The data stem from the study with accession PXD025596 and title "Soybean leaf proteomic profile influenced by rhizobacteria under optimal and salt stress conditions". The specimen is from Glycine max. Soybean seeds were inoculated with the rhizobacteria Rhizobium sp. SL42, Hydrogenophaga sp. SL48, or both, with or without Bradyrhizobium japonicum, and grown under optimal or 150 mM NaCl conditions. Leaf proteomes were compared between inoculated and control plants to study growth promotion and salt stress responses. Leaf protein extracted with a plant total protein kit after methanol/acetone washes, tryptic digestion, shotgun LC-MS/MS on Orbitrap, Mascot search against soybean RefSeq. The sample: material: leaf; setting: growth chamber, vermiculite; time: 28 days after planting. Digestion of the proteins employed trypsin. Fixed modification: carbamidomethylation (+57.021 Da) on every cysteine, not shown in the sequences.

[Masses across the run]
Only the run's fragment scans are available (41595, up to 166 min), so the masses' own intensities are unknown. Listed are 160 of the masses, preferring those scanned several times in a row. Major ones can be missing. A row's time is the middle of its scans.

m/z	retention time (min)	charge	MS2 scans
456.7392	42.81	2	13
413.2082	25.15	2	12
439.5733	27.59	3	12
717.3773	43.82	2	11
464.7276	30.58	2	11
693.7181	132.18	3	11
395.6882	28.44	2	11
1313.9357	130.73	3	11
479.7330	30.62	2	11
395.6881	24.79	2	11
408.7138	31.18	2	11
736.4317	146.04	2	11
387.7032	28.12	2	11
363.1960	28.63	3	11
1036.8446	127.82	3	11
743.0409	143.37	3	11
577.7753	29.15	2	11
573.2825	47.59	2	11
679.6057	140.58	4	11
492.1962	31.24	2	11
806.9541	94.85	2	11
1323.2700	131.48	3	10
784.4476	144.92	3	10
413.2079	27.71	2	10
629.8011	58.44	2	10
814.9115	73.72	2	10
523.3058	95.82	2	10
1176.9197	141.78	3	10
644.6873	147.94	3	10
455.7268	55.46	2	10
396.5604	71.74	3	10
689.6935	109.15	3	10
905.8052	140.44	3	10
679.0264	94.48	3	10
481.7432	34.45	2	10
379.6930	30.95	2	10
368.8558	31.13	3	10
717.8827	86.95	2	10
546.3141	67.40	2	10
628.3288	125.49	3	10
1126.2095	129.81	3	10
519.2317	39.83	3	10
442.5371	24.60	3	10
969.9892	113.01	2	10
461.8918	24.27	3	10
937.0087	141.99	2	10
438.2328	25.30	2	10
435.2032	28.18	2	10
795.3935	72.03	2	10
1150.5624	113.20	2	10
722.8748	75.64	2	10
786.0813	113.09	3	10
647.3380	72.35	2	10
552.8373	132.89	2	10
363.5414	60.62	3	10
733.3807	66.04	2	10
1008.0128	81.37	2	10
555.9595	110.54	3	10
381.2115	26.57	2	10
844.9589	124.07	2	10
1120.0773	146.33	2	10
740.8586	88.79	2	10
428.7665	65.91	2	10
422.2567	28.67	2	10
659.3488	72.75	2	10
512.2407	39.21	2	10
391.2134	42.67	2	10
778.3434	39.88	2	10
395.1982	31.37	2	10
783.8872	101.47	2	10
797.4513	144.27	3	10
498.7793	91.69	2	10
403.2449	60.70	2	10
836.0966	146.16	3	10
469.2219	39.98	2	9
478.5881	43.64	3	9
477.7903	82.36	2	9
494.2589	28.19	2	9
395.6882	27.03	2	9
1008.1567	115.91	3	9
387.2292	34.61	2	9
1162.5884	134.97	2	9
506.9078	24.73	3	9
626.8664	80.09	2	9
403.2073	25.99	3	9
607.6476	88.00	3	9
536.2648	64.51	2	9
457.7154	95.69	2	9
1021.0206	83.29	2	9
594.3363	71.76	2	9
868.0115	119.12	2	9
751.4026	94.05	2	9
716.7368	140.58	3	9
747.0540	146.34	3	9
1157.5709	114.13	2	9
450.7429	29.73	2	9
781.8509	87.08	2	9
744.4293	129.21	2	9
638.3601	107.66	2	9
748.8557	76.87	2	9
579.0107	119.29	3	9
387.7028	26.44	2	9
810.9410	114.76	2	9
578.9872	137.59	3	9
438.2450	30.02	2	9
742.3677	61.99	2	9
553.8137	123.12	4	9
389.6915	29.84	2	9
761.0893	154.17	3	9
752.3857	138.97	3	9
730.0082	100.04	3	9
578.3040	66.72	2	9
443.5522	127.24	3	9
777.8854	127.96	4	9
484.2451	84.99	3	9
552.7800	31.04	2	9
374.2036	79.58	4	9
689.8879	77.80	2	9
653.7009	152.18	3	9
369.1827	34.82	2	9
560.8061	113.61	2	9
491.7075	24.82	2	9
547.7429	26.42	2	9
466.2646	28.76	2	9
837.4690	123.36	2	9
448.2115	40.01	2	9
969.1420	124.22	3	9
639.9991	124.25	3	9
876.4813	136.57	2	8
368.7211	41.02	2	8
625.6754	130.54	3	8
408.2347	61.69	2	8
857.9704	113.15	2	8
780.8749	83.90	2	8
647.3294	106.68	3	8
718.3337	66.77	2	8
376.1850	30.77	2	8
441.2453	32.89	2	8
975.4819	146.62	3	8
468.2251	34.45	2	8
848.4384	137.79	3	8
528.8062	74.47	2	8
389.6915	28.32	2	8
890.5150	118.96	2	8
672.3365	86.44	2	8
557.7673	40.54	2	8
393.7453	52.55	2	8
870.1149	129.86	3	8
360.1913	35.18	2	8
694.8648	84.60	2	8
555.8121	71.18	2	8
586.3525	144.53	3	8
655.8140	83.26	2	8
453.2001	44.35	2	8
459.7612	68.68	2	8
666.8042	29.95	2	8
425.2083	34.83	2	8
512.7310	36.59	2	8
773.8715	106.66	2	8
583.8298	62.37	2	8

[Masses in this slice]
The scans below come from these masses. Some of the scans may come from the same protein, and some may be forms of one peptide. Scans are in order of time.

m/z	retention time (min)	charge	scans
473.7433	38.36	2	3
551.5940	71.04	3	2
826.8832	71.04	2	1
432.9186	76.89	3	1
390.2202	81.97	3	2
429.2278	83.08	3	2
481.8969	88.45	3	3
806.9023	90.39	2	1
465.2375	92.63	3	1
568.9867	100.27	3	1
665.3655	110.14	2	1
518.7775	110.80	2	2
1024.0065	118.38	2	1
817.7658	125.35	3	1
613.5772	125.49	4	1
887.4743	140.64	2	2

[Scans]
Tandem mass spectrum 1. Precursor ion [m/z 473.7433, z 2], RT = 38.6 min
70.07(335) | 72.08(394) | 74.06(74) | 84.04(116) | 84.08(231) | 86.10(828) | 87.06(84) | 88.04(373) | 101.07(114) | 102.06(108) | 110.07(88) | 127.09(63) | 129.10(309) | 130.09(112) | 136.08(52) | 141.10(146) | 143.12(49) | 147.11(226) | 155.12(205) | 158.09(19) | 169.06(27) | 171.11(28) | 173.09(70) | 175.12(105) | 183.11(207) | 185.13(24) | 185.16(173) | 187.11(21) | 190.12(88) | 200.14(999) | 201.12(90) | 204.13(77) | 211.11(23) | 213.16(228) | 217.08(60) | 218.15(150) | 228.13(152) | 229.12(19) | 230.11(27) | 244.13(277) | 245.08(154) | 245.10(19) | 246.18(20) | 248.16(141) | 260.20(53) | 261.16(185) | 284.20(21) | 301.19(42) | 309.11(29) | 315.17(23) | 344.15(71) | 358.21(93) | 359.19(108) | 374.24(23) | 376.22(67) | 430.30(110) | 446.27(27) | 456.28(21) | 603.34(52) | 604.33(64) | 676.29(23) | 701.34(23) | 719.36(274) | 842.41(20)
Explained peaks:
m/z 147.11: y1+ +K
m/z 248.16: y2+ +T
m/z 376.22: y3+ +Q
m/z 604.33: y5+ +EV
m/z 719.36: y6+ +D
m/z 228.13: b2+ +NI
m/z 129.10: y1-H2O+
m/z 130.09: y1-NH3+
m/z 358.21: y3-H2O+
m/z 359.19: y3-NH3+
m/z 701.34: y6-H2O+
m/z 211.11: b2-NH3+
m/z 87.06: a1+
m/z 200.14: a2+
m/z 315.17: a3+
m/z 201.12: internal-ID-CO
m/z 217.08: internal-DE-CO
m/z 229.12: internal-ID
m/z 230.11: internal-QT
m/z 245.08: internal-DE
m/z 344.15: internal-DEV
m/z 72.08: immonium V
m/z 74.06: immonium T
m/z 84.04: immonium E-H2O
m/z 84.08: immonium K-NH3
m/z 86.10: immonium L/I
m/z 88.04: immonium D
m/z 101.07: immonium Q
m/z 102.06: immonium E
Top candidate: NIDEVQTK (75%)
From: Transmembrane protein (LOC100809927, I1MHY4), if the peptide is right

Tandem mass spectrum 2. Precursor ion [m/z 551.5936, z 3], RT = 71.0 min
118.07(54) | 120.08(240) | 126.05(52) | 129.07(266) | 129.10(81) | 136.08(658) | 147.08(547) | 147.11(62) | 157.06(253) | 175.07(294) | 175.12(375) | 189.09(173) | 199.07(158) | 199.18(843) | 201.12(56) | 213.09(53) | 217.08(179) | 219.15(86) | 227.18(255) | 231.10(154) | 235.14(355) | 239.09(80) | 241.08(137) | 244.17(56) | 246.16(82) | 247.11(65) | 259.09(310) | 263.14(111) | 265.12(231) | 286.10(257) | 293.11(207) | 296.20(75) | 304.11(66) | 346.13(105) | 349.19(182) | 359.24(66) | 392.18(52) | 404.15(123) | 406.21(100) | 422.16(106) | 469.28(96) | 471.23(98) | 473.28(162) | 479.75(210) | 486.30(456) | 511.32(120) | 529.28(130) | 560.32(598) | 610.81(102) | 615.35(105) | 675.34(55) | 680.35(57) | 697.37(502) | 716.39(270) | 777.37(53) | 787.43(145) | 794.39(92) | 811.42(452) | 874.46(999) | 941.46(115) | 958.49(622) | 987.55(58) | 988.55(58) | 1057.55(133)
Explained peaks:
m/z 175.12: y1+ +R
m/z 246.16: y2+ +A
m/z 359.24: y3+ +L
m/z 473.28: y4+ +N
m/z 560.32: y5+ +S
m/z 697.37: y6+ +H
m/z 349.19: y6++
m/z 811.42: y7+ +N
m/z 406.21: y7++
m/z 958.49: y8+ +F
m/z 479.75: y8++
m/z 1057.55: y9+ +V
m/z 529.28: y9++
m/z 610.81: y10++ +Y
m/z 675.34: y11++ +E
m/z 175.07: b2+ +SS
m/z 304.11: b3+ +E
m/z 680.35: y6-NH3+
m/z 794.39: y7-NH3+
m/z 941.46: y8-NH3+
m/z 471.23: y8-NH3++
m/z 157.06: b2-H2O+
m/z 286.10: b3-H2O+
m/z 147.08: a2+
m/z 189.09: internal-SE-CO
m/z 199.07: internal-SE-H2O
m/z 217.08: internal-SE
m/z 231.10: internal-EE-CO
m/z 235.14: internal-YV-CO
m/z 241.08: internal-EE-H2O
m/z 259.09: internal-EE
m/z 263.14: internal-YV
m/z 265.12: internal-EY-CO
m/z 293.11: internal-EY
m/z 346.13: internal-SEE
m/z 392.18: internal-EYV
m/z 404.15: internal-EEY-H2O
m/z 422.16: internal-EEY
m/z 120.08: immonium F
m/z 136.08: immonium Y
Top candidate: SSEEYVFNHSNLAR (99%)
From: Puromycin-sensitive aminopeptidase (GLYMA_08G015900, A0A0R0IPA5)
Apparently also in the isolation window: LLSATEPTLR (2+), giving b2+ 227.18, y4+ 486.30, y5+ 615.35, y6+ 716.39, y7+ 787.43, y8+ 874.46, y9+ 987.55

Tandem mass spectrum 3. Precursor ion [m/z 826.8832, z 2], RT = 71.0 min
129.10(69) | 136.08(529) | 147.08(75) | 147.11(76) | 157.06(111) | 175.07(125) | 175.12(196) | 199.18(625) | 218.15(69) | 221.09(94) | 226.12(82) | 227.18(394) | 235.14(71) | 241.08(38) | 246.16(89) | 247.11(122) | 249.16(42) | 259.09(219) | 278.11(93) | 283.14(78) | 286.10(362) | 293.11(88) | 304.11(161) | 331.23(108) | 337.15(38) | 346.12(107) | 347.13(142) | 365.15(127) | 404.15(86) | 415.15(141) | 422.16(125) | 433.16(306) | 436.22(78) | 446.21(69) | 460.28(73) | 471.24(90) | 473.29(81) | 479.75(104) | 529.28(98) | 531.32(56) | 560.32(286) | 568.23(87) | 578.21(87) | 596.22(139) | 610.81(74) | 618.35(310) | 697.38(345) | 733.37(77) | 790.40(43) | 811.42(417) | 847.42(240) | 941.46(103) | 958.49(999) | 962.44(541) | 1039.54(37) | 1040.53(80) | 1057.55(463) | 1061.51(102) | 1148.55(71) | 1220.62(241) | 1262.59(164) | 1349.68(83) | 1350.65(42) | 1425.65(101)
The same neutral mass as scan 2, in a different charge state and at about the same time. Recurring here: that scan's y5+, y6+, y7+, y8+, y8++, y9+, y9++ and y10++.
Explained peaks:
m/z 175.12: y1+ +R
m/z 246.16: y2+ +A
m/z 473.29: y4+ +NL
m/z 560.32: y5+ +S
m/z 697.38: y6+ +H
m/z 811.42: y7+ +N
m/z 958.49: y8+ +F
m/z 479.75: y8++
m/z 1057.55: y9+ +V
m/z 529.28: y9++
m/z 1220.62: y10+ +Y
m/z 610.81: y10++
m/z 175.07: b2+ +SS
m/z 304.11: b3+ +E
m/z 433.16: b4+ +E
m/z 596.22: b5+ +Y
m/z 941.46: y8-NH3+
m/z 471.24: y8-NH3++
m/z 1039.54: y9-H2O+
m/z 1040.53: y9-NH3+
m/z 157.06: b2-H2O+
m/z 286.10: b3-H2O+
m/z 415.15: b4-H2O+
m/z 578.21: b5-H2O+
m/z 147.08: a2+
m/z 568.23: a5+
m/z 241.08: internal-EE-H2O
m/z 259.09: internal-EE
m/z 293.11: internal-EY
m/z 346.12: internal-SEE
m/z 404.15: internal-EEY-H2O
m/z 422.16: internal-EEY
m/z 136.08: immonium Y
Top candidate: SSEEYVFNHSNLAR (99%)
From: Puromycin-sensitive aminopeptidase (GLYMA_08G015900, A0A0R0IPA5)

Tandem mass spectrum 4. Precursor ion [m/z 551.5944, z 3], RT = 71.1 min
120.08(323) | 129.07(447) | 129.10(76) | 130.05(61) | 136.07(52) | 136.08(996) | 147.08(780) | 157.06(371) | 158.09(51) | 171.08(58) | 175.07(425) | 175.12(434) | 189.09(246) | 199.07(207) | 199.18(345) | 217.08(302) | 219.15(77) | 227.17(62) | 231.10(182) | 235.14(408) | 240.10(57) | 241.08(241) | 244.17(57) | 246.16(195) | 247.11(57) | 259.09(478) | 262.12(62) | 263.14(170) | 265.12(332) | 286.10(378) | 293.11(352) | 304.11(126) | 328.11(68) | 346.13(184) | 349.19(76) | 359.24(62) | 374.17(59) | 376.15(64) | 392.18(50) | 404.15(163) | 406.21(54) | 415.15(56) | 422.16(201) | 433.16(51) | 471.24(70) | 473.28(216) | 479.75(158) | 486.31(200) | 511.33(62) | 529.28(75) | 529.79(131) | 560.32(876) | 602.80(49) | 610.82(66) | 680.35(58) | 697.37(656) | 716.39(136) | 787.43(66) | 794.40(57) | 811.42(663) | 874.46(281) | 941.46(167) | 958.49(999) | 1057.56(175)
The same precursor as scan 2 and at about the same time. Shared peaks include scan 2's y6++, y7+, y7++, y8+, y8++, y9+, y9++ and y10++.
Explained peaks:
m/z 175.12: y1+ +R
m/z 246.16: y2+ +A
m/z 359.24: y3+ +L
m/z 473.28: y4+ +N
m/z 560.32: y5+ +S
m/z 697.37: y6+ +H
m/z 349.19: y6++
m/z 811.42: y7+ +N
m/z 406.21: y7++
m/z 958.49: y8+ +F
m/z 479.75: y8++
m/z 1057.56: y9+ +V
m/z 529.28: y9++
m/z 610.82: y10++ +Y
m/z 175.07: b2+ +SS
m/z 304.11: b3+ +E
m/z 433.16: b4+ +E
m/z 158.09: y1-NH3+
m/z 680.35: y6-NH3+
m/z 794.40: y7-NH3+
m/z 941.46: y8-NH3+
m/z 471.24: y8-NH3++
m/z 157.06: b2-H2O+
m/z 286.10: b3-H2O+
m/z 415.15: b4-H2O+
m/z 147.08: a2+
m/z 189.09: internal-SE-CO
m/z 199.07: internal-SE-H2O
m/z 217.08: internal-SE
m/z 231.10: internal-EE-CO
m/z 235.14: internal-YV-CO
m/z 241.08: internal-EE-H2O
m/z 259.09: internal-EE
m/z 262.12: internal-FN
m/z 263.14: internal-YV
m/z 265.12: internal-EY-CO
m/z 293.11: internal-EY
m/z 328.11: internal-SEE-H2O
m/z 346.13: internal-SEE
m/z 374.17: internal-EYV-H2O
m/z 392.18: internal-EYV
m/z 404.15: internal-EEY-H2O
m/z 422.16: internal-EEY
m/z 120.08: immonium F
m/z 136.08: immonium Y
Top candidate: SSEEYVFNHSNLAR (99%)
From: Puromycin-sensitive aminopeptidase (GLYMA_08G015900, A0A0R0IPA5)
Apparently also in the isolation window: LLSATEPTLR (2+), giving b2+ 227.17, y4+ 486.31, y6+ 716.39, y7+ 787.43, y8+ 874.46

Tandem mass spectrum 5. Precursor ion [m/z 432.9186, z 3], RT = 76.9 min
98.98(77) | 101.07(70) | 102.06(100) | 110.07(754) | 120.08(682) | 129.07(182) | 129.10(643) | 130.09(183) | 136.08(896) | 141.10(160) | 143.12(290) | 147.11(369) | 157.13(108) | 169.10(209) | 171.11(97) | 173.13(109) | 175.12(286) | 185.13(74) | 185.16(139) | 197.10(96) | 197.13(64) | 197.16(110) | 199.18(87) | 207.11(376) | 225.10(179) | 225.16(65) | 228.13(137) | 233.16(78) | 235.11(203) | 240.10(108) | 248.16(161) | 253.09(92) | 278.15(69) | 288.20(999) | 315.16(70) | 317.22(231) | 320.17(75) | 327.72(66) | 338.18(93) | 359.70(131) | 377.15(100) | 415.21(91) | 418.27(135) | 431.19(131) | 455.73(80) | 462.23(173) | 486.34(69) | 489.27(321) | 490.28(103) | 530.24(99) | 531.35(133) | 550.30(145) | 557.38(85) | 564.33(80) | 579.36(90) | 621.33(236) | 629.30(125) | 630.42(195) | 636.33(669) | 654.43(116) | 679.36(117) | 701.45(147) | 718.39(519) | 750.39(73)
Explained peaks:
m/z 175.12: y1+ +R
m/z 288.20: y2+ +L
m/z 550.30: y4+ +FD
m/z 621.33: y5+ +A
m/z 718.39: y6+ +P
m/z 359.70: y6++
m/z 579.36: b5+
m/z 225.16: b2-NH3+
m/z 320.17: internal-LSH-H2O
m/z 338.18: internal-LSH
m/z 431.19: internal-PAFD
m/z 110.07: immonium H
m/z 120.08: immonium F
Top candidate: KLLSHPAFDLR (99%)
From: Puromycin-sensitive aminopeptidase (GLYMA_08G015900, A0A0R0IPA5)
Apparently also in the isolation window: YAVLGLTK (2+), giving y1+ 147.11, b2+ 235.11, y2+ 248.16, y4+ 418.27, y5+ 531.35, y6+ 630.42, y7+ 701.45

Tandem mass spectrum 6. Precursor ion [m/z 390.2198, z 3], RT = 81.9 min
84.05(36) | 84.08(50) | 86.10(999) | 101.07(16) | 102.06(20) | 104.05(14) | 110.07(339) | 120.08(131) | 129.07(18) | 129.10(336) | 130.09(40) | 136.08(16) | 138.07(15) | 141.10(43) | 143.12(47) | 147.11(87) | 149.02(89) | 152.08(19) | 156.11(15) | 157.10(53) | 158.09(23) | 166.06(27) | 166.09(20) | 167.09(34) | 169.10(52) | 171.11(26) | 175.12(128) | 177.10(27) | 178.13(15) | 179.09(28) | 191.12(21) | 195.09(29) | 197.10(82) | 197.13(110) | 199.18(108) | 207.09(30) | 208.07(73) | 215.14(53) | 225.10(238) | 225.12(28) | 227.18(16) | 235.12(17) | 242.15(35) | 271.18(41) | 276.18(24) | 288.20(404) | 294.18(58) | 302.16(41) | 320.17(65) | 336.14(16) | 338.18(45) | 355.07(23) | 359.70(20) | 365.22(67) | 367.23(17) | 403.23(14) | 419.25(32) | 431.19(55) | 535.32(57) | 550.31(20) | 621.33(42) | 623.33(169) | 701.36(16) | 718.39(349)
Against scan 5, the neutral mass is about 128.10 Da lighter. The peaks in common include that scan's y1+, y2+, y5+, y6+ and y6++.
Explained peaks:
m/z 175.12: y1+ +R
m/z 288.20: y2+ +L
m/z 403.23: y3+ +D
m/z 621.33: y5+ +AF
m/z 718.39: y6+ +P
m/z 359.70: y6++
m/z 227.18: b2+ +LL
m/z 158.09: y1-NH3+
m/z 271.18: y2-NH3+
m/z 302.16: y5-H2O++
m/z 701.36: y6-NH3+
m/z 199.18: a2+
m/z 141.10: internal-PA-CO
m/z 169.10: internal-PA
m/z 197.10: internal-SH-CO
m/z 207.09: internal-SH-H2O
m/z 225.10: internal-SH
m/z 235.12: internal-HP
m/z 320.17: internal-LSH-H2O
m/z 338.18: internal-LSH
m/z 431.19: internal-PAFD
m/z 86.10: immonium L/I
m/z 110.07: immonium H
m/z 120.08: immonium F
Top candidate: LLSHPAFDLR (99%)
From: Puromycin-sensitive aminopeptidase (GLYMA_08G015900, A0A0R0IPA5)

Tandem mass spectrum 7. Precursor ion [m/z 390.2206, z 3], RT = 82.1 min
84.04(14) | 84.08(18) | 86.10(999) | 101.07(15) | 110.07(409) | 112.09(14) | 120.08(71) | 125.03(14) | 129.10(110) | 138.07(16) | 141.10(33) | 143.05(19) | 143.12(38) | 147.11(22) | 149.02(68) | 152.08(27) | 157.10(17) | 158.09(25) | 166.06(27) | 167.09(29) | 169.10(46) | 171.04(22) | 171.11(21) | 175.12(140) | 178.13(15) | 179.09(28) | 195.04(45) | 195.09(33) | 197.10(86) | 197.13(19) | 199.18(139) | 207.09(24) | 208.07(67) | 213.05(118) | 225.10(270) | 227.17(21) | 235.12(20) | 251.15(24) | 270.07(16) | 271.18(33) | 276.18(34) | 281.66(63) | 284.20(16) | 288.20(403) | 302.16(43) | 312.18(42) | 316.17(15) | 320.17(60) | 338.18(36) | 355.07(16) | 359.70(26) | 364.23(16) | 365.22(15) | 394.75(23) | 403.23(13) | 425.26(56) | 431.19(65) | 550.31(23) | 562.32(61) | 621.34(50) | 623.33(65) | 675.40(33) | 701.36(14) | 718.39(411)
Same precursor as scan 6 and at about the same time. Shared peaks include that scan's b2+, y1+, y2+, y3+, y5+, y6+ and y6++.
Explained peaks:
m/z 175.12: y1+ +R
m/z 288.20: y2+ +L
m/z 403.23: y3+ +D
m/z 621.34: y5+ +AF
m/z 718.39: y6+ +P
m/z 359.70: y6++
m/z 227.17: b2+ +LL
m/z 158.09: y1-NH3+
m/z 271.18: y2-NH3+
m/z 701.36: y6-NH3+
m/z 199.18: a2+
m/z 141.10: internal-PA-CO
m/z 169.10: internal-PA
m/z 197.10: internal-SH-CO
m/z 207.09: internal-SH-H2O
m/z 225.10: internal-SH
m/z 235.12: internal-HP
m/z 316.17: internal-PAF
m/z 320.17: internal-LSH-H2O
m/z 338.18: internal-LSH
m/z 431.19: internal-PAFD
m/z 86.10: immonium L/I
m/z 110.07: immonium H
m/z 112.09: immonium R-NH3
m/z 120.08: immonium F
Top candidate: LLSHPAFDLR (99%)
From: Puromycin-sensitive aminopeptidase (GLYMA_08G015900, A0A0R0IPA5)

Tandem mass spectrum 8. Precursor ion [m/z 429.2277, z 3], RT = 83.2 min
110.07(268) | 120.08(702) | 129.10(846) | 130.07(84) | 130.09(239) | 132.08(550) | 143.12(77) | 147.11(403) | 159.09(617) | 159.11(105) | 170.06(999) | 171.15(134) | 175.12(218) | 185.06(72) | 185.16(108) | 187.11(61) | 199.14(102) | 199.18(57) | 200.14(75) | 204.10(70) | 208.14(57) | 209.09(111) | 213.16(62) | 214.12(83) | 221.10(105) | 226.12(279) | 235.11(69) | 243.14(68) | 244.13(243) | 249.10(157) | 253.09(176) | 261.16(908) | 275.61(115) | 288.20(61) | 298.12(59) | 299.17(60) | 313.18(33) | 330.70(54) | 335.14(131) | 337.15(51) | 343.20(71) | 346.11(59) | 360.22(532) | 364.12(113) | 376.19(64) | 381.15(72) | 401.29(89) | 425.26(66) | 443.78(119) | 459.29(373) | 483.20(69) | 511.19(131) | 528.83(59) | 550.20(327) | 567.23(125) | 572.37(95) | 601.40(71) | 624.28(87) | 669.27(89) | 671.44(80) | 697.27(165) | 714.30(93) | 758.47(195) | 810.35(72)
Explained peaks:
m/z 147.11: y1+ +K
m/z 261.16: y2+ +N
m/z 360.22: y3+ +V
m/z 459.29: y4+ +V
m/z 572.37: y5+ +L
m/z 567.23: b4+
m/z 714.30: b5+ +F
m/z 129.10: y1-H2O+
m/z 130.09: y1-NH3+
m/z 243.14: y2-H2O+
m/z 244.13: y2-NH3+
m/z 343.20: y3-NH3+
m/z 298.12: b2-NH3+
m/z 550.20: b4-NH3+
m/z 275.61: b4-NH3++
m/z 697.27: b5-NH3+
m/z 810.35: b6-NH3+
m/z 171.15: internal-VV-CO
m/z 185.16: internal-LV-CO
m/z 199.14: internal-VV
m/z 213.16: internal-LV
m/z 214.12: internal-VN
m/z 253.09: internal-HD
m/z 313.18: internal-VVN
m/z 376.19: internal-DFL
m/z 381.15: internal-QHD
m/z 110.07: immonium H
m/z 120.08: immonium F
m/z 159.09: immonium W
Top candidate: WQHDFLVVNK (99%)
From: Puromycin-sensitive aminopeptidase (GLYMA_08G015900, A0A0R0IPA5)

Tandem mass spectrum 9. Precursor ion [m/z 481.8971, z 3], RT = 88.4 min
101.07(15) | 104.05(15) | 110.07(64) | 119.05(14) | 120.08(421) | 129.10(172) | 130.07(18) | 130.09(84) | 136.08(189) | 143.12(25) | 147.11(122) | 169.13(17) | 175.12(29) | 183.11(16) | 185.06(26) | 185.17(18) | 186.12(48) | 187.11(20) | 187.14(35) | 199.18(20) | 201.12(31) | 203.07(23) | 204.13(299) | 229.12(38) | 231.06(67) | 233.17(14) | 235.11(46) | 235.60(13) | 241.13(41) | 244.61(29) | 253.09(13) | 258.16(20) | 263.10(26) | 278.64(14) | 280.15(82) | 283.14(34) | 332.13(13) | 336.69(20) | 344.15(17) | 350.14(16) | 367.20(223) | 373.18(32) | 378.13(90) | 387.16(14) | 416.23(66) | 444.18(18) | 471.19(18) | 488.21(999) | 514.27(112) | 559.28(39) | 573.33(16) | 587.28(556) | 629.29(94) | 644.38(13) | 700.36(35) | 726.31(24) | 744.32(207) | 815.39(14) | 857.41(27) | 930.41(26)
Explained peaks:
m/z 147.11: y1+ +K
m/z 204.13: y2+ +G
m/z 367.20: y3+ +Y
m/z 514.27: y4+ +F
m/z 629.29: y5+ +D
m/z 744.32: y6+ +D
m/z 857.41: y7+ +L
m/z 258.16: b2+ +TR
m/z 373.18: b3+ +D
m/z 488.21: b4+ +D
m/z 244.61: b4++
m/z 587.28: b5+ +V
m/z 700.36: b6+ +L
m/z 815.39: b7+ +D
m/z 930.41: b8+ +D
m/z 129.10: y1-H2O+
m/z 130.09: y1-NH3+
m/z 186.12: y2-H2O+
m/z 187.11: y2-NH3+
m/z 726.31: y6-H2O+
m/z 241.13: b2-NH3+
m/z 471.19: b4-NH3+
m/z 235.60: b4-H2O++
m/z 559.28: a5+
m/z 201.12: internal-LD-CO
m/z 203.07: internal-DD-CO
m/z 229.12: internal-LD
m/z 231.06: internal-DD
m/z 235.11: internal-DF-CO
m/z 263.10: internal-DF
m/z 344.15: internal-LDD
m/z 378.13: internal-DDF
m/z 387.16: internal-RDD
m/z 120.08: immonium F
m/z 136.08: immonium Y
Top candidate: TRDDVLDDFYGK (99%)
From: Puromycin-sensitive aminopeptidase (GLYMA_08G015900, A0A0R0IPA5)

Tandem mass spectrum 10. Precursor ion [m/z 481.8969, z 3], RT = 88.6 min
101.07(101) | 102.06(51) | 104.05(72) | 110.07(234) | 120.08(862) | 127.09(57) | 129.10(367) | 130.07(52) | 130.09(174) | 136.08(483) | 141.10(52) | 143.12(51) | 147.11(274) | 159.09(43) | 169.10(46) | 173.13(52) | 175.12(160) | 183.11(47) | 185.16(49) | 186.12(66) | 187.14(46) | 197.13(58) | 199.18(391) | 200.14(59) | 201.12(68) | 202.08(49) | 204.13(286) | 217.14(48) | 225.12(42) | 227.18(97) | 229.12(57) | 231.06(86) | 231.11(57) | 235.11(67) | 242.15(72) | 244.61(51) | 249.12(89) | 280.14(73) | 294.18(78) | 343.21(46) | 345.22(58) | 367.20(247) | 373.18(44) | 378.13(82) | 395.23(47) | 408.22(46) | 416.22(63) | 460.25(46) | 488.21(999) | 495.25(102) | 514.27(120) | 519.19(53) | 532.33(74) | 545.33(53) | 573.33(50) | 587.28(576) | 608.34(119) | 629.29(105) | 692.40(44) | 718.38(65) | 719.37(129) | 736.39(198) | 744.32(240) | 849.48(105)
Same precursor as scan 9 and at about the same time. Shared peaks include scan 9's b4++, b5+, y1+, y2+, y3+, y4+, y5+ and y6+.
Explained peaks:
m/z 147.11: y1+ +K
m/z 204.13: y2+ +G
m/z 367.20: y3+ +Y
m/z 514.27: y4+ +F
m/z 629.29: y5+ +D
m/z 744.32: y6+ +D
m/z 373.18: b3+ +TRD
m/z 488.21: b4+ +D
m/z 244.61: b4++
m/z 587.28: b5+ +V
m/z 129.10: y1-H2O+
m/z 130.09: y1-NH3+
m/z 186.12: y2-H2O+
m/z 249.12: y4-NH3++
m/z 201.12: internal-LD-CO
m/z 229.12: internal-LD
m/z 231.06: internal-DD
m/z 378.13: internal-DDF
m/z 120.08: immonium F
m/z 136.08: immonium Y
Top candidate: TRDDVLDDFYGK (99%)
From: Puromycin-sensitive aminopeptidase (GLYMA_08G015900, A0A0R0IPA5)
Apparently also in the isolation window: ILQLSNFK (2+), giving b2+ 227.18, y2+ 294.18, y3+ 408.22, y4+ 495.25, y5+ 608.34, y6+ 736.39, y7+ 849.48

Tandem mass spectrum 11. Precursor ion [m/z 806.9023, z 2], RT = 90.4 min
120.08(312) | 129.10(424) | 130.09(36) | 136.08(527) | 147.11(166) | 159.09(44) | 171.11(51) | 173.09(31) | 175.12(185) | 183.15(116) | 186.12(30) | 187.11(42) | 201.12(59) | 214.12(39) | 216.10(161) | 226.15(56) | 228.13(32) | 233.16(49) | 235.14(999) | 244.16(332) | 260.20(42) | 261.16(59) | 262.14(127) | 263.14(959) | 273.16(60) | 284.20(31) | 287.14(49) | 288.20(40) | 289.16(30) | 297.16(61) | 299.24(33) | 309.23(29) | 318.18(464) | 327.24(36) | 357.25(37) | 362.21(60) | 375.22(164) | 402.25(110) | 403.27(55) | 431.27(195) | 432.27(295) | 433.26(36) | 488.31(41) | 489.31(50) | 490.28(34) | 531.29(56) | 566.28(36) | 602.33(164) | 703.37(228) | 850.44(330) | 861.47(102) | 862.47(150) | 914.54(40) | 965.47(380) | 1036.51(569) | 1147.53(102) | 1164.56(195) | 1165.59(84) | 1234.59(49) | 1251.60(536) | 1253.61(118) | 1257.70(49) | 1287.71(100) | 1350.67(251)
Explained peaks:
m/z 175.12: y1+ +R
m/z 288.20: y2+ +L
m/z 402.25: y3+ +N
m/z 531.29: y4+ +E
m/z 602.33: y5+ +A
m/z 703.37: y6+ +T
m/z 850.44: y7+ +F
m/z 965.47: y8+ +D
m/z 1036.51: y9+ +A
m/z 1164.56: y10+ +Q
m/z 1251.60: y11+ +S
m/z 1350.67: y12+ +V
m/z 263.14: b2+ +YV
m/z 362.21: b3+ +V
m/z 1147.53: y10-NH3+
m/z 235.14: a2+
m/z 173.09: internal-TA
m/z 187.11: internal-VS
m/z 216.10: internal-SQ
m/z 228.13: internal-NL
m/z 287.14: internal-SQA
m/z 120.08: immonium F
m/z 136.08: immonium Y
Top candidate: YVVSQADFTAENLR (99%)
From: Transmembrane protein (LOC100809927, I1MHY4)

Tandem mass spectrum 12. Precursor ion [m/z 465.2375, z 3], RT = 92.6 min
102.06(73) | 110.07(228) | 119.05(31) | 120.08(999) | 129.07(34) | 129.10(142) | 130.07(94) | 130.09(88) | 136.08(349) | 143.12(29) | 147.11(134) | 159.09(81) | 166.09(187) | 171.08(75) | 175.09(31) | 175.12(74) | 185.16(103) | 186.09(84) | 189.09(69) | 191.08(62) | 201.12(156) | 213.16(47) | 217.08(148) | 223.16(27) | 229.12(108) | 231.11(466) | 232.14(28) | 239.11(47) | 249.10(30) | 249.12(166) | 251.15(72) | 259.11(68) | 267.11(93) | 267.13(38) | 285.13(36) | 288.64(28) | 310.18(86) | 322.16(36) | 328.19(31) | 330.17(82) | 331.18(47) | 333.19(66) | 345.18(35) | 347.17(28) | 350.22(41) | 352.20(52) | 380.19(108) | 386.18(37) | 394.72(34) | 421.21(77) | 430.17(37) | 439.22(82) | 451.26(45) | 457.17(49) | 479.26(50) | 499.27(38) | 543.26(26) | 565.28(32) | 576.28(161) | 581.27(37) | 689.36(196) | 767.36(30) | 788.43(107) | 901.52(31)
Explained peaks:
m/z 147.11: y1+ +K
m/z 310.18: y2+ +Y
m/z 439.22: y3+ +E
m/z 576.28: y4+ +H
m/z 288.64: y4++
m/z 689.36: y5+ +L
m/z 345.18: y5++
m/z 788.43: y6+ +V
m/z 394.72: y6++
m/z 901.52: y7+ +L
m/z 451.26: y7++
m/z 129.10: y1-H2O+
m/z 130.09: y1-NH3+
m/z 421.21: y3-H2O+
m/z 259.11: b2-H2O+
m/z 102.06: a1+
m/z 249.12: a2+
m/z 185.16: internal-LV-CO
m/z 189.09: internal-TD-CO
m/z 201.12: internal-DL-CO
m/z 213.16: internal-LV
m/z 217.08: internal-TD
m/z 223.16: internal-LH-CO
m/z 229.12: internal-DL
m/z 239.11: internal-HE-CO
m/z 249.10: internal-HE-H2O
m/z 251.15: internal-LH
m/z 267.11: internal-HE
m/z 328.19: internal-DLV
m/z 330.17: internal-TDL
m/z 350.22: internal-VLH
m/z 380.19: internal-LHE
m/z 430.17: internal-HEY
m/z 479.26: internal-VLHE
m/z 543.26: internal-LHEY
m/z 110.07: immonium H
m/z 120.08: immonium F
m/z 136.08: immonium Y
Top candidate: EFTDLVLHEYK (99%)
From: Puromycin-sensitive aminopeptidase (GLYMA_08G015900, A0A0R0IPA5)

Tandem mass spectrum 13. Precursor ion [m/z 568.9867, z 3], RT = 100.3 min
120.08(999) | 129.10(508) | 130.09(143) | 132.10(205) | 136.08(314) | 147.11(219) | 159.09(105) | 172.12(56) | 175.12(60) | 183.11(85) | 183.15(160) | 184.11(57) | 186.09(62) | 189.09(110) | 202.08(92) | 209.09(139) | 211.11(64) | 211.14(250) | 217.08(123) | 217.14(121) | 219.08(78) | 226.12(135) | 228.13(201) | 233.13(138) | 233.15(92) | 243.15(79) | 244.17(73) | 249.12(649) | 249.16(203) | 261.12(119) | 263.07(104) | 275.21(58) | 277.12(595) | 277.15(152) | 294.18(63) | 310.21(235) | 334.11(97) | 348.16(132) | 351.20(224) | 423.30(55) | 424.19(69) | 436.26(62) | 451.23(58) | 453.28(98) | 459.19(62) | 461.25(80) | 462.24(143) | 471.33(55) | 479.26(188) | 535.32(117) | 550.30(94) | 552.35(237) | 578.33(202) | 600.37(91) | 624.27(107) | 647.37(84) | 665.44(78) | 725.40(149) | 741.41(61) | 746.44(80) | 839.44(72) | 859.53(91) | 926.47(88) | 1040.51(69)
Explained peaks:
m/z 147.11: y1+ +K
m/z 294.18: y2+ +F
m/z 351.20: y3+ +G
m/z 479.26: y4+ +Q
m/z 578.33: y5+ +V
m/z 725.40: y6+ +F
m/z 839.44: y7+ +N
m/z 926.47: y8+ +S
m/z 1040.51: y9+ +N
m/z 243.15: b2+ +NK
m/z 453.28: b4+ +PL
m/z 552.35: b5+ +V
m/z 665.44: b6+ +L
m/z 129.10: y1-H2O+
m/z 130.09: y1-NH3+
m/z 277.15: y2-NH3+
m/z 461.25: y4-H2O+
m/z 462.24: y4-NH3+
m/z 226.12: b2-NH3+
m/z 436.26: b4-NH3+
m/z 535.32: b5-NH3+
m/z 310.21: internal-PLV
m/z 423.30: internal-PLVL
m/z 120.08: immonium F
Top candidate: NKPLVLNSNFVQGFK (99%)
From: Puromycin-sensitive aminopeptidase (GLYMA_08G015900, A0A0R0IPA5)

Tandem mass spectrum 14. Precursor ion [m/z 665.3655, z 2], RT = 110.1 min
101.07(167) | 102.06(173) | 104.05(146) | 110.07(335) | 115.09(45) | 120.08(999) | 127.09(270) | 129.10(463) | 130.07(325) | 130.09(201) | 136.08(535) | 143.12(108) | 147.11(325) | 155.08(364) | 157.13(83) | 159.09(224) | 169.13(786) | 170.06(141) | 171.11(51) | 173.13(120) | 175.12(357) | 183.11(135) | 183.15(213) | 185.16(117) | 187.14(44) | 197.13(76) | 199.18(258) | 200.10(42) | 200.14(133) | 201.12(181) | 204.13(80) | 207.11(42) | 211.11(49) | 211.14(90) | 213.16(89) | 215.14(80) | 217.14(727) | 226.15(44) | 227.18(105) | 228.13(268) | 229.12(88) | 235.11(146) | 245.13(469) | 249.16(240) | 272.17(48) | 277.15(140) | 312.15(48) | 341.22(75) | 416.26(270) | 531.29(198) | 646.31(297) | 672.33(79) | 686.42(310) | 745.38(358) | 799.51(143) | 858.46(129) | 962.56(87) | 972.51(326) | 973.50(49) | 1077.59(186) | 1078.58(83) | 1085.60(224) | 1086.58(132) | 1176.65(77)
Explained peaks:
m/z 175.12: y1+ +R
m/z 416.26: y3+ +LQ
m/z 531.29: y4+ +D
m/z 646.31: y5+ +D
m/z 745.38: y6+ +V
m/z 858.46: y7+ +L
m/z 972.51: y8+ +N
m/z 1085.60: y9+ +L
m/z 245.13: b2+ +LM
m/z 217.14: a2+
m/z 341.22: internal-LNL
m/z 101.07: immonium Q
m/z 104.05: immonium M
Top candidate: LMLNLVDDLQR (99%)
From: Puromycin-sensitive aminopeptidase (GLYMA_08G015900, A0A0R0IPA5)

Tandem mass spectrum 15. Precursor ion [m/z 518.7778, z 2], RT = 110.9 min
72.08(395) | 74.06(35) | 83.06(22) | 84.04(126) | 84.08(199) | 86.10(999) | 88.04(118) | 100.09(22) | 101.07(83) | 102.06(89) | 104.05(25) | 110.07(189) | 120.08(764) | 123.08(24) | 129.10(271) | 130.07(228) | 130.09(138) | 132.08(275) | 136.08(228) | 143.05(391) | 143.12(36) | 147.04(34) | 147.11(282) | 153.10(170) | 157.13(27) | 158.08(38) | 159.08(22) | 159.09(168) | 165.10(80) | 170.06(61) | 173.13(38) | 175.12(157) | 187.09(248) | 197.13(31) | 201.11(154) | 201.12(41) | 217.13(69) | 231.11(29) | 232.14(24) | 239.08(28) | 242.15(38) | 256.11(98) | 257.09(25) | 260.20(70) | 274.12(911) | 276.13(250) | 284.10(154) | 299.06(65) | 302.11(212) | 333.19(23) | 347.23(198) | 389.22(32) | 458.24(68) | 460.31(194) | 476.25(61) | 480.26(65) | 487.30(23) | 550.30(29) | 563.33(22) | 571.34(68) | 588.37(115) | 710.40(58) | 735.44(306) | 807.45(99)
Explained peaks:
m/z 147.11: y1+ +K
m/z 260.20: y2+ +L
m/z 347.23: y3+ +S
m/z 460.31: y4+ +L
m/z 588.37: y5+ +Q
m/z 735.44: y6+ +F
m/z 302.11: b2+ +DW
m/z 129.10: y1-H2O+
m/z 130.09: y1-NH3+
m/z 571.34: y5-NH3+
m/z 284.10: b2-H2O+
m/z 88.04: a1+
m/z 274.12: a2+
m/z 173.13: internal-LS-CO
m/z 201.12: internal-LS
m/z 242.15: internal-QL
m/z 276.13: internal-FQ
m/z 389.22: internal-FQL
m/z 476.25: internal-FQLS
m/z 84.04: immonium Q-NH3
m/z 84.08: immonium K-NH3
m/z 86.10: immonium L/I
m/z 101.07: immonium Q
m/z 120.08: immonium F
m/z 159.09: immonium W
Top candidate: DWFQLSLK (99%)
From: Puromycin-sensitive aminopeptidase (GLYMA_08G015900, A0A0R0IPA5)

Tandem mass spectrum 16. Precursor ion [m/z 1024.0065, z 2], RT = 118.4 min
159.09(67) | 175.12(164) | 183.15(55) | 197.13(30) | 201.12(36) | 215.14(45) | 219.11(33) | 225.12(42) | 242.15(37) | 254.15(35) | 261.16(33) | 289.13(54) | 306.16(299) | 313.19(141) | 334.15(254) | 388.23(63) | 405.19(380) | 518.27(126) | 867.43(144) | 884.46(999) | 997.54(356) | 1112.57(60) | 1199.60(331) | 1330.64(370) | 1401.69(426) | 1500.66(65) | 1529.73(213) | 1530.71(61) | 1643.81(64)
Explained peaks:
m/z 175.12: y1+ +R
m/z 388.23: y3+ +NV
m/z 884.46: y8+
m/z 997.54: y9+ +I
m/z 1112.57: y10+ +D
m/z 1199.60: y11+ +S
m/z 1330.64: y12+ +M
m/z 1401.69: y13+ +A
m/z 1529.73: y14+ +Q
m/z 334.15: b2+ +WF
m/z 405.19: b3+ +A
m/z 518.27: b4+ +L
m/z 867.43: y8-NH3+
m/z 306.16: a2+
m/z 219.11: internal-FA
m/z 242.15: internal-LQ
m/z 313.19: internal-ALQ
m/z 159.09: immonium W
Top candidate: WFALQAMSDIPGNVENVR (99%)
From: Puromycin-sensitive aminopeptidase (GLYMA_08G015900, A0A0R0IPA5)

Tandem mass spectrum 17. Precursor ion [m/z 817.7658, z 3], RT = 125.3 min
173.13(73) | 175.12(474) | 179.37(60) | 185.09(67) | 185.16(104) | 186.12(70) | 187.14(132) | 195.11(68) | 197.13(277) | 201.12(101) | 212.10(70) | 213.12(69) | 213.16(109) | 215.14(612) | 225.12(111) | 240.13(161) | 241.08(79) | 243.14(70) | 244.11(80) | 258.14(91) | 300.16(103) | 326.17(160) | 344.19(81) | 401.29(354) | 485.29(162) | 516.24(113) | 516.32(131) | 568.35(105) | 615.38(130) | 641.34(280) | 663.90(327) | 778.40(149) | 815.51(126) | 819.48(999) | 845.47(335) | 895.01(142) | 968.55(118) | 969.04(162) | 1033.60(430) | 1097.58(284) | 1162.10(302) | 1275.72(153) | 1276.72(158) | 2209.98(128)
Explained peaks:
m/z 175.12: y1+ +R
m/z 401.29: y3+ +LL
m/z 663.90: y11++
m/z 845.47: y14++ +FTD
m/z 895.01: y15++ +V
m/z 968.55: y16++ +F
m/z 1097.58: y18++ +EE
m/z 1162.10: y19++ +E
m/z 258.14: b2+ +KE
m/z 516.24: b4+ +EE
m/z 568.35: y5-NH3+
m/z 240.13: b2-H2O+
m/z 185.09: b3-H2O++
Top candidate: KEEEFVFTDIFERPVPSLLR (90%)
From: Puromycin-sensitive aminopeptidase (GLYMA_08G015900, A0A0R0IPA5)

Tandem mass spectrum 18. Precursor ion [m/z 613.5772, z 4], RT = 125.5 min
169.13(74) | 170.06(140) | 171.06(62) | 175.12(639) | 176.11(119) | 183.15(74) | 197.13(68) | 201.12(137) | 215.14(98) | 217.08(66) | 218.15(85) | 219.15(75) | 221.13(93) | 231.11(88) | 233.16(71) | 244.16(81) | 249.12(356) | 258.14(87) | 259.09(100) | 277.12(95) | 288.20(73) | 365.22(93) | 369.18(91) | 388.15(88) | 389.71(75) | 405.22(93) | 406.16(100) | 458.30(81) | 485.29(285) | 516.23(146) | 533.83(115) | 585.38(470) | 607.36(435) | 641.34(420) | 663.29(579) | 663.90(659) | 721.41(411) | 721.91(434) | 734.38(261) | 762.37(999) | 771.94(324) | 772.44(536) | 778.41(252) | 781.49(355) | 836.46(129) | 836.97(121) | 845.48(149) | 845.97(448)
Same neutral mass as scan 17, at another charge and at about the same time. Recurring here: that scan's b2+, b4+, y1+, y11++ and y14++.
Explained peaks:
m/z 175.12: y1+ +R
m/z 288.20: y2+ +L
m/z 585.38: y5+ +PSL
m/z 781.49: y7+ +PV
m/z 533.83: y9++ +ER
m/z 607.36: y10++ +F
m/z 663.90: y11++ +I
m/z 721.41: y12++ +D
m/z 771.94: y13++ +T
m/z 845.48: y14++ +F
m/z 258.14: b2+ +KE
m/z 516.23: b4+ +EE
m/z 663.29: b5+ +F
m/z 762.37: b6+ +V
m/z 836.46: y14-H2O++
m/z 369.18: b3-H2O+
m/z 734.38: a6+
m/z 169.13: internal-PV-CO
m/z 197.13: internal-PV
m/z 201.12: internal-SL
m/z 217.08: internal-TD
m/z 221.13: internal-FT-CO
m/z 231.11: internal-FT-H2O
m/z 249.12: internal-FT
m/z 259.09: internal-EE
m/z 277.12: internal-EF
m/z 406.16: internal-EEF
m/z 721.91: y12++ isotope
Top candidate: KEEEFVFTDIFERPVPSLLR (99%)
From: Puromycin-sensitive aminopeptidase (GLYMA_08G015900, A0A0R0IPA5)

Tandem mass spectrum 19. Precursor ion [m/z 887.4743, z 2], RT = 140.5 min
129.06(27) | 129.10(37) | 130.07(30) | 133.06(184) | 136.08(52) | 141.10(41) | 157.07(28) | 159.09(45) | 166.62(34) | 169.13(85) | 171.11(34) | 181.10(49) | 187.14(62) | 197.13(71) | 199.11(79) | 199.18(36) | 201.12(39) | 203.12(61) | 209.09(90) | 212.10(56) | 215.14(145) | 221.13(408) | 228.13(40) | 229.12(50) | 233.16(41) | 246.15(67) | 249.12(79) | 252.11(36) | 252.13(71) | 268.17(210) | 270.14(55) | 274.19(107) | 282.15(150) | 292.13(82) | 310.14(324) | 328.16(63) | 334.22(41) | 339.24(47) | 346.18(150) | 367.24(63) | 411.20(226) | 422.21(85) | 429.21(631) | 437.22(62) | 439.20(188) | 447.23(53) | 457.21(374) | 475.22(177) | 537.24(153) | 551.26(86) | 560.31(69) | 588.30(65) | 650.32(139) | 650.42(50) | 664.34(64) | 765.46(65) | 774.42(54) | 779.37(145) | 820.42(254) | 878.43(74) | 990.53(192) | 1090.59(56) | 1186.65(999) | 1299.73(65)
Explained peaks:
m/z 422.21: y4+
m/z 537.24: y5+ +D
m/z 650.32: y6+ +L
m/z 820.42: y8+ +GL
m/z 990.53: y10+ +AV
m/z 1186.65: y12+ +PV
m/z 1299.73: y13+ +I
m/z 774.42: y15++ +TF
m/z 328.16: b3+ +EPT
m/z 475.22: b4+ +F
m/z 588.30: b5+ +I
m/z 129.10: y1-H2O+
m/z 209.09: b2-H2O+
m/z 310.14: b3-H2O+
m/z 457.21: b4-H2O+
m/z 199.11: a2+
m/z 560.31: a5+
m/z 169.13: internal-PV-CO
m/z 171.11: internal-VA
m/z 197.13: internal-PV
m/z 201.12: internal-LD-CO
m/z 221.13: internal-TF-CO
m/z 228.13: internal-AVG
m/z 229.12: internal-LD
m/z 249.12: internal-TF
m/z 268.17: internal-PVA
m/z 346.18: internal-PTF
m/z 367.24: internal-PVAV
Top candidate: EPTFIPVAVGLLDSMGK (99%)
From: Puromycin-sensitive aminopeptidase (GLYMA_08G015900, A0A0R0IPA5)

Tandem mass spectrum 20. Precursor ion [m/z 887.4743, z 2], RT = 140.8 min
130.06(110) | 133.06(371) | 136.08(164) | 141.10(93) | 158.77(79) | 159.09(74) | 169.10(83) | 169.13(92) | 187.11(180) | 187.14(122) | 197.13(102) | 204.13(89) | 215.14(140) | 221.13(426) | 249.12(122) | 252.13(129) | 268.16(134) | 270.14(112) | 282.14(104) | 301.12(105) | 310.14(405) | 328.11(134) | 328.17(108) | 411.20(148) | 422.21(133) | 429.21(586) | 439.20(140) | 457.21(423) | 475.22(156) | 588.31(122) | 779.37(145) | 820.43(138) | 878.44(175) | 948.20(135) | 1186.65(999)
Same precursor as scan 19 and at about the same time. Recurring here: scan 19's b4+, b5+, y4+, y8+ and y12+.
Explained peaks:
m/z 204.13: y2+ +GK
m/z 422.21: y4+ +SM
m/z 820.43: y8+
m/z 1186.65: y12+
m/z 475.22: b4+
m/z 588.31: b5+ +I
m/z 187.11: y2-NH3+
m/z 310.14: b3-H2O+
m/z 457.21: b4-H2O+
m/z 268.16: internal-PVA
Top candidate: EPTFIPVAVGLLDSMGK (90%)
From: Puromycin-sensitive aminopeptidase (GLYMA_08G015900, A0A0R0IPA5)

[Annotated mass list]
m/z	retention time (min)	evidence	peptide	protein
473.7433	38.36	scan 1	NIDEVQTK (uncertain)	Transmembrane protein (I1MHY4), if the peptide is right
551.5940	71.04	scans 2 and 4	SSEEYVFNHSNLAR	Puromycin-sensitive aminopeptidase (A0A0R0IPA5)
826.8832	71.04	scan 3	SSEEYVFNHSNLAR	Puromycin-sensitive aminopeptidase (A0A0R0IPA5)
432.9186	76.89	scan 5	KLLSHPAFDLR	Puromycin-sensitive aminopeptidase (A0A0R0IPA5)
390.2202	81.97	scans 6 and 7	LLSHPAFDLR	Puromycin-sensitive aminopeptidase (A0A0R0IPA5)
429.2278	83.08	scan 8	WQHDFLVVNK	Puromycin-sensitive aminopeptidase (A0A0R0IPA5)
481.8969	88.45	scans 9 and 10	TRDDVLDDFYGK	Puromycin-sensitive aminopeptidase (A0A0R0IPA5)
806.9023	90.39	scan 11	YVVSQADFTAENLR	Transmembrane protein (I1MHY4)
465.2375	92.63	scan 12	EFTDLVLHEYK	Puromycin-sensitive aminopeptidase (A0A0R0IPA5)
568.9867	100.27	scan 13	NKPLVLNSNFVQGFK	Puromycin-sensitive aminopeptidase (A0A0R0IPA5)
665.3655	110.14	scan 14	LMLNLVDDLQR	Puromycin-sensitive aminopeptidase (A0A0R0IPA5)
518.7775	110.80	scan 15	DWFQLSLK	Puromycin-sensitive aminopeptidase (A0A0R0IPA5)
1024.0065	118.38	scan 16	WFALQAMSDIPGNVENVR	Puromycin-sensitive aminopeptidase (A0A0R0IPA5)
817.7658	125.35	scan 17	KEEEFVFTDIFERPVPSLLR	Puromycin-sensitive aminopeptidase (A0A0R0IPA5)
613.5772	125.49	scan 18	KEEEFVFTDIFERPVPSLLR	Puromycin-sensitive aminopeptidase (A0A0R0IPA5)
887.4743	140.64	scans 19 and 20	EPTFIPVAVGLLDSMGK	Puromycin-sensitive aminopeptidase (A0A0R0IPA5)

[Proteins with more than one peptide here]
- Scans 2, 3, 4, 5, 6, 7, 8, 9, 10, 12, 13, 14, 15, 16, 17, 18, 19 and 20: 12 peptides of Puromycin-sensitive aminopeptidase (GLYMA_08G015900, A0A0R0IPA5). These scans cover residues 367-374, 517-533, 566-585, 626-651, 707-720, 738-748 and 770-820 of its 913 residues.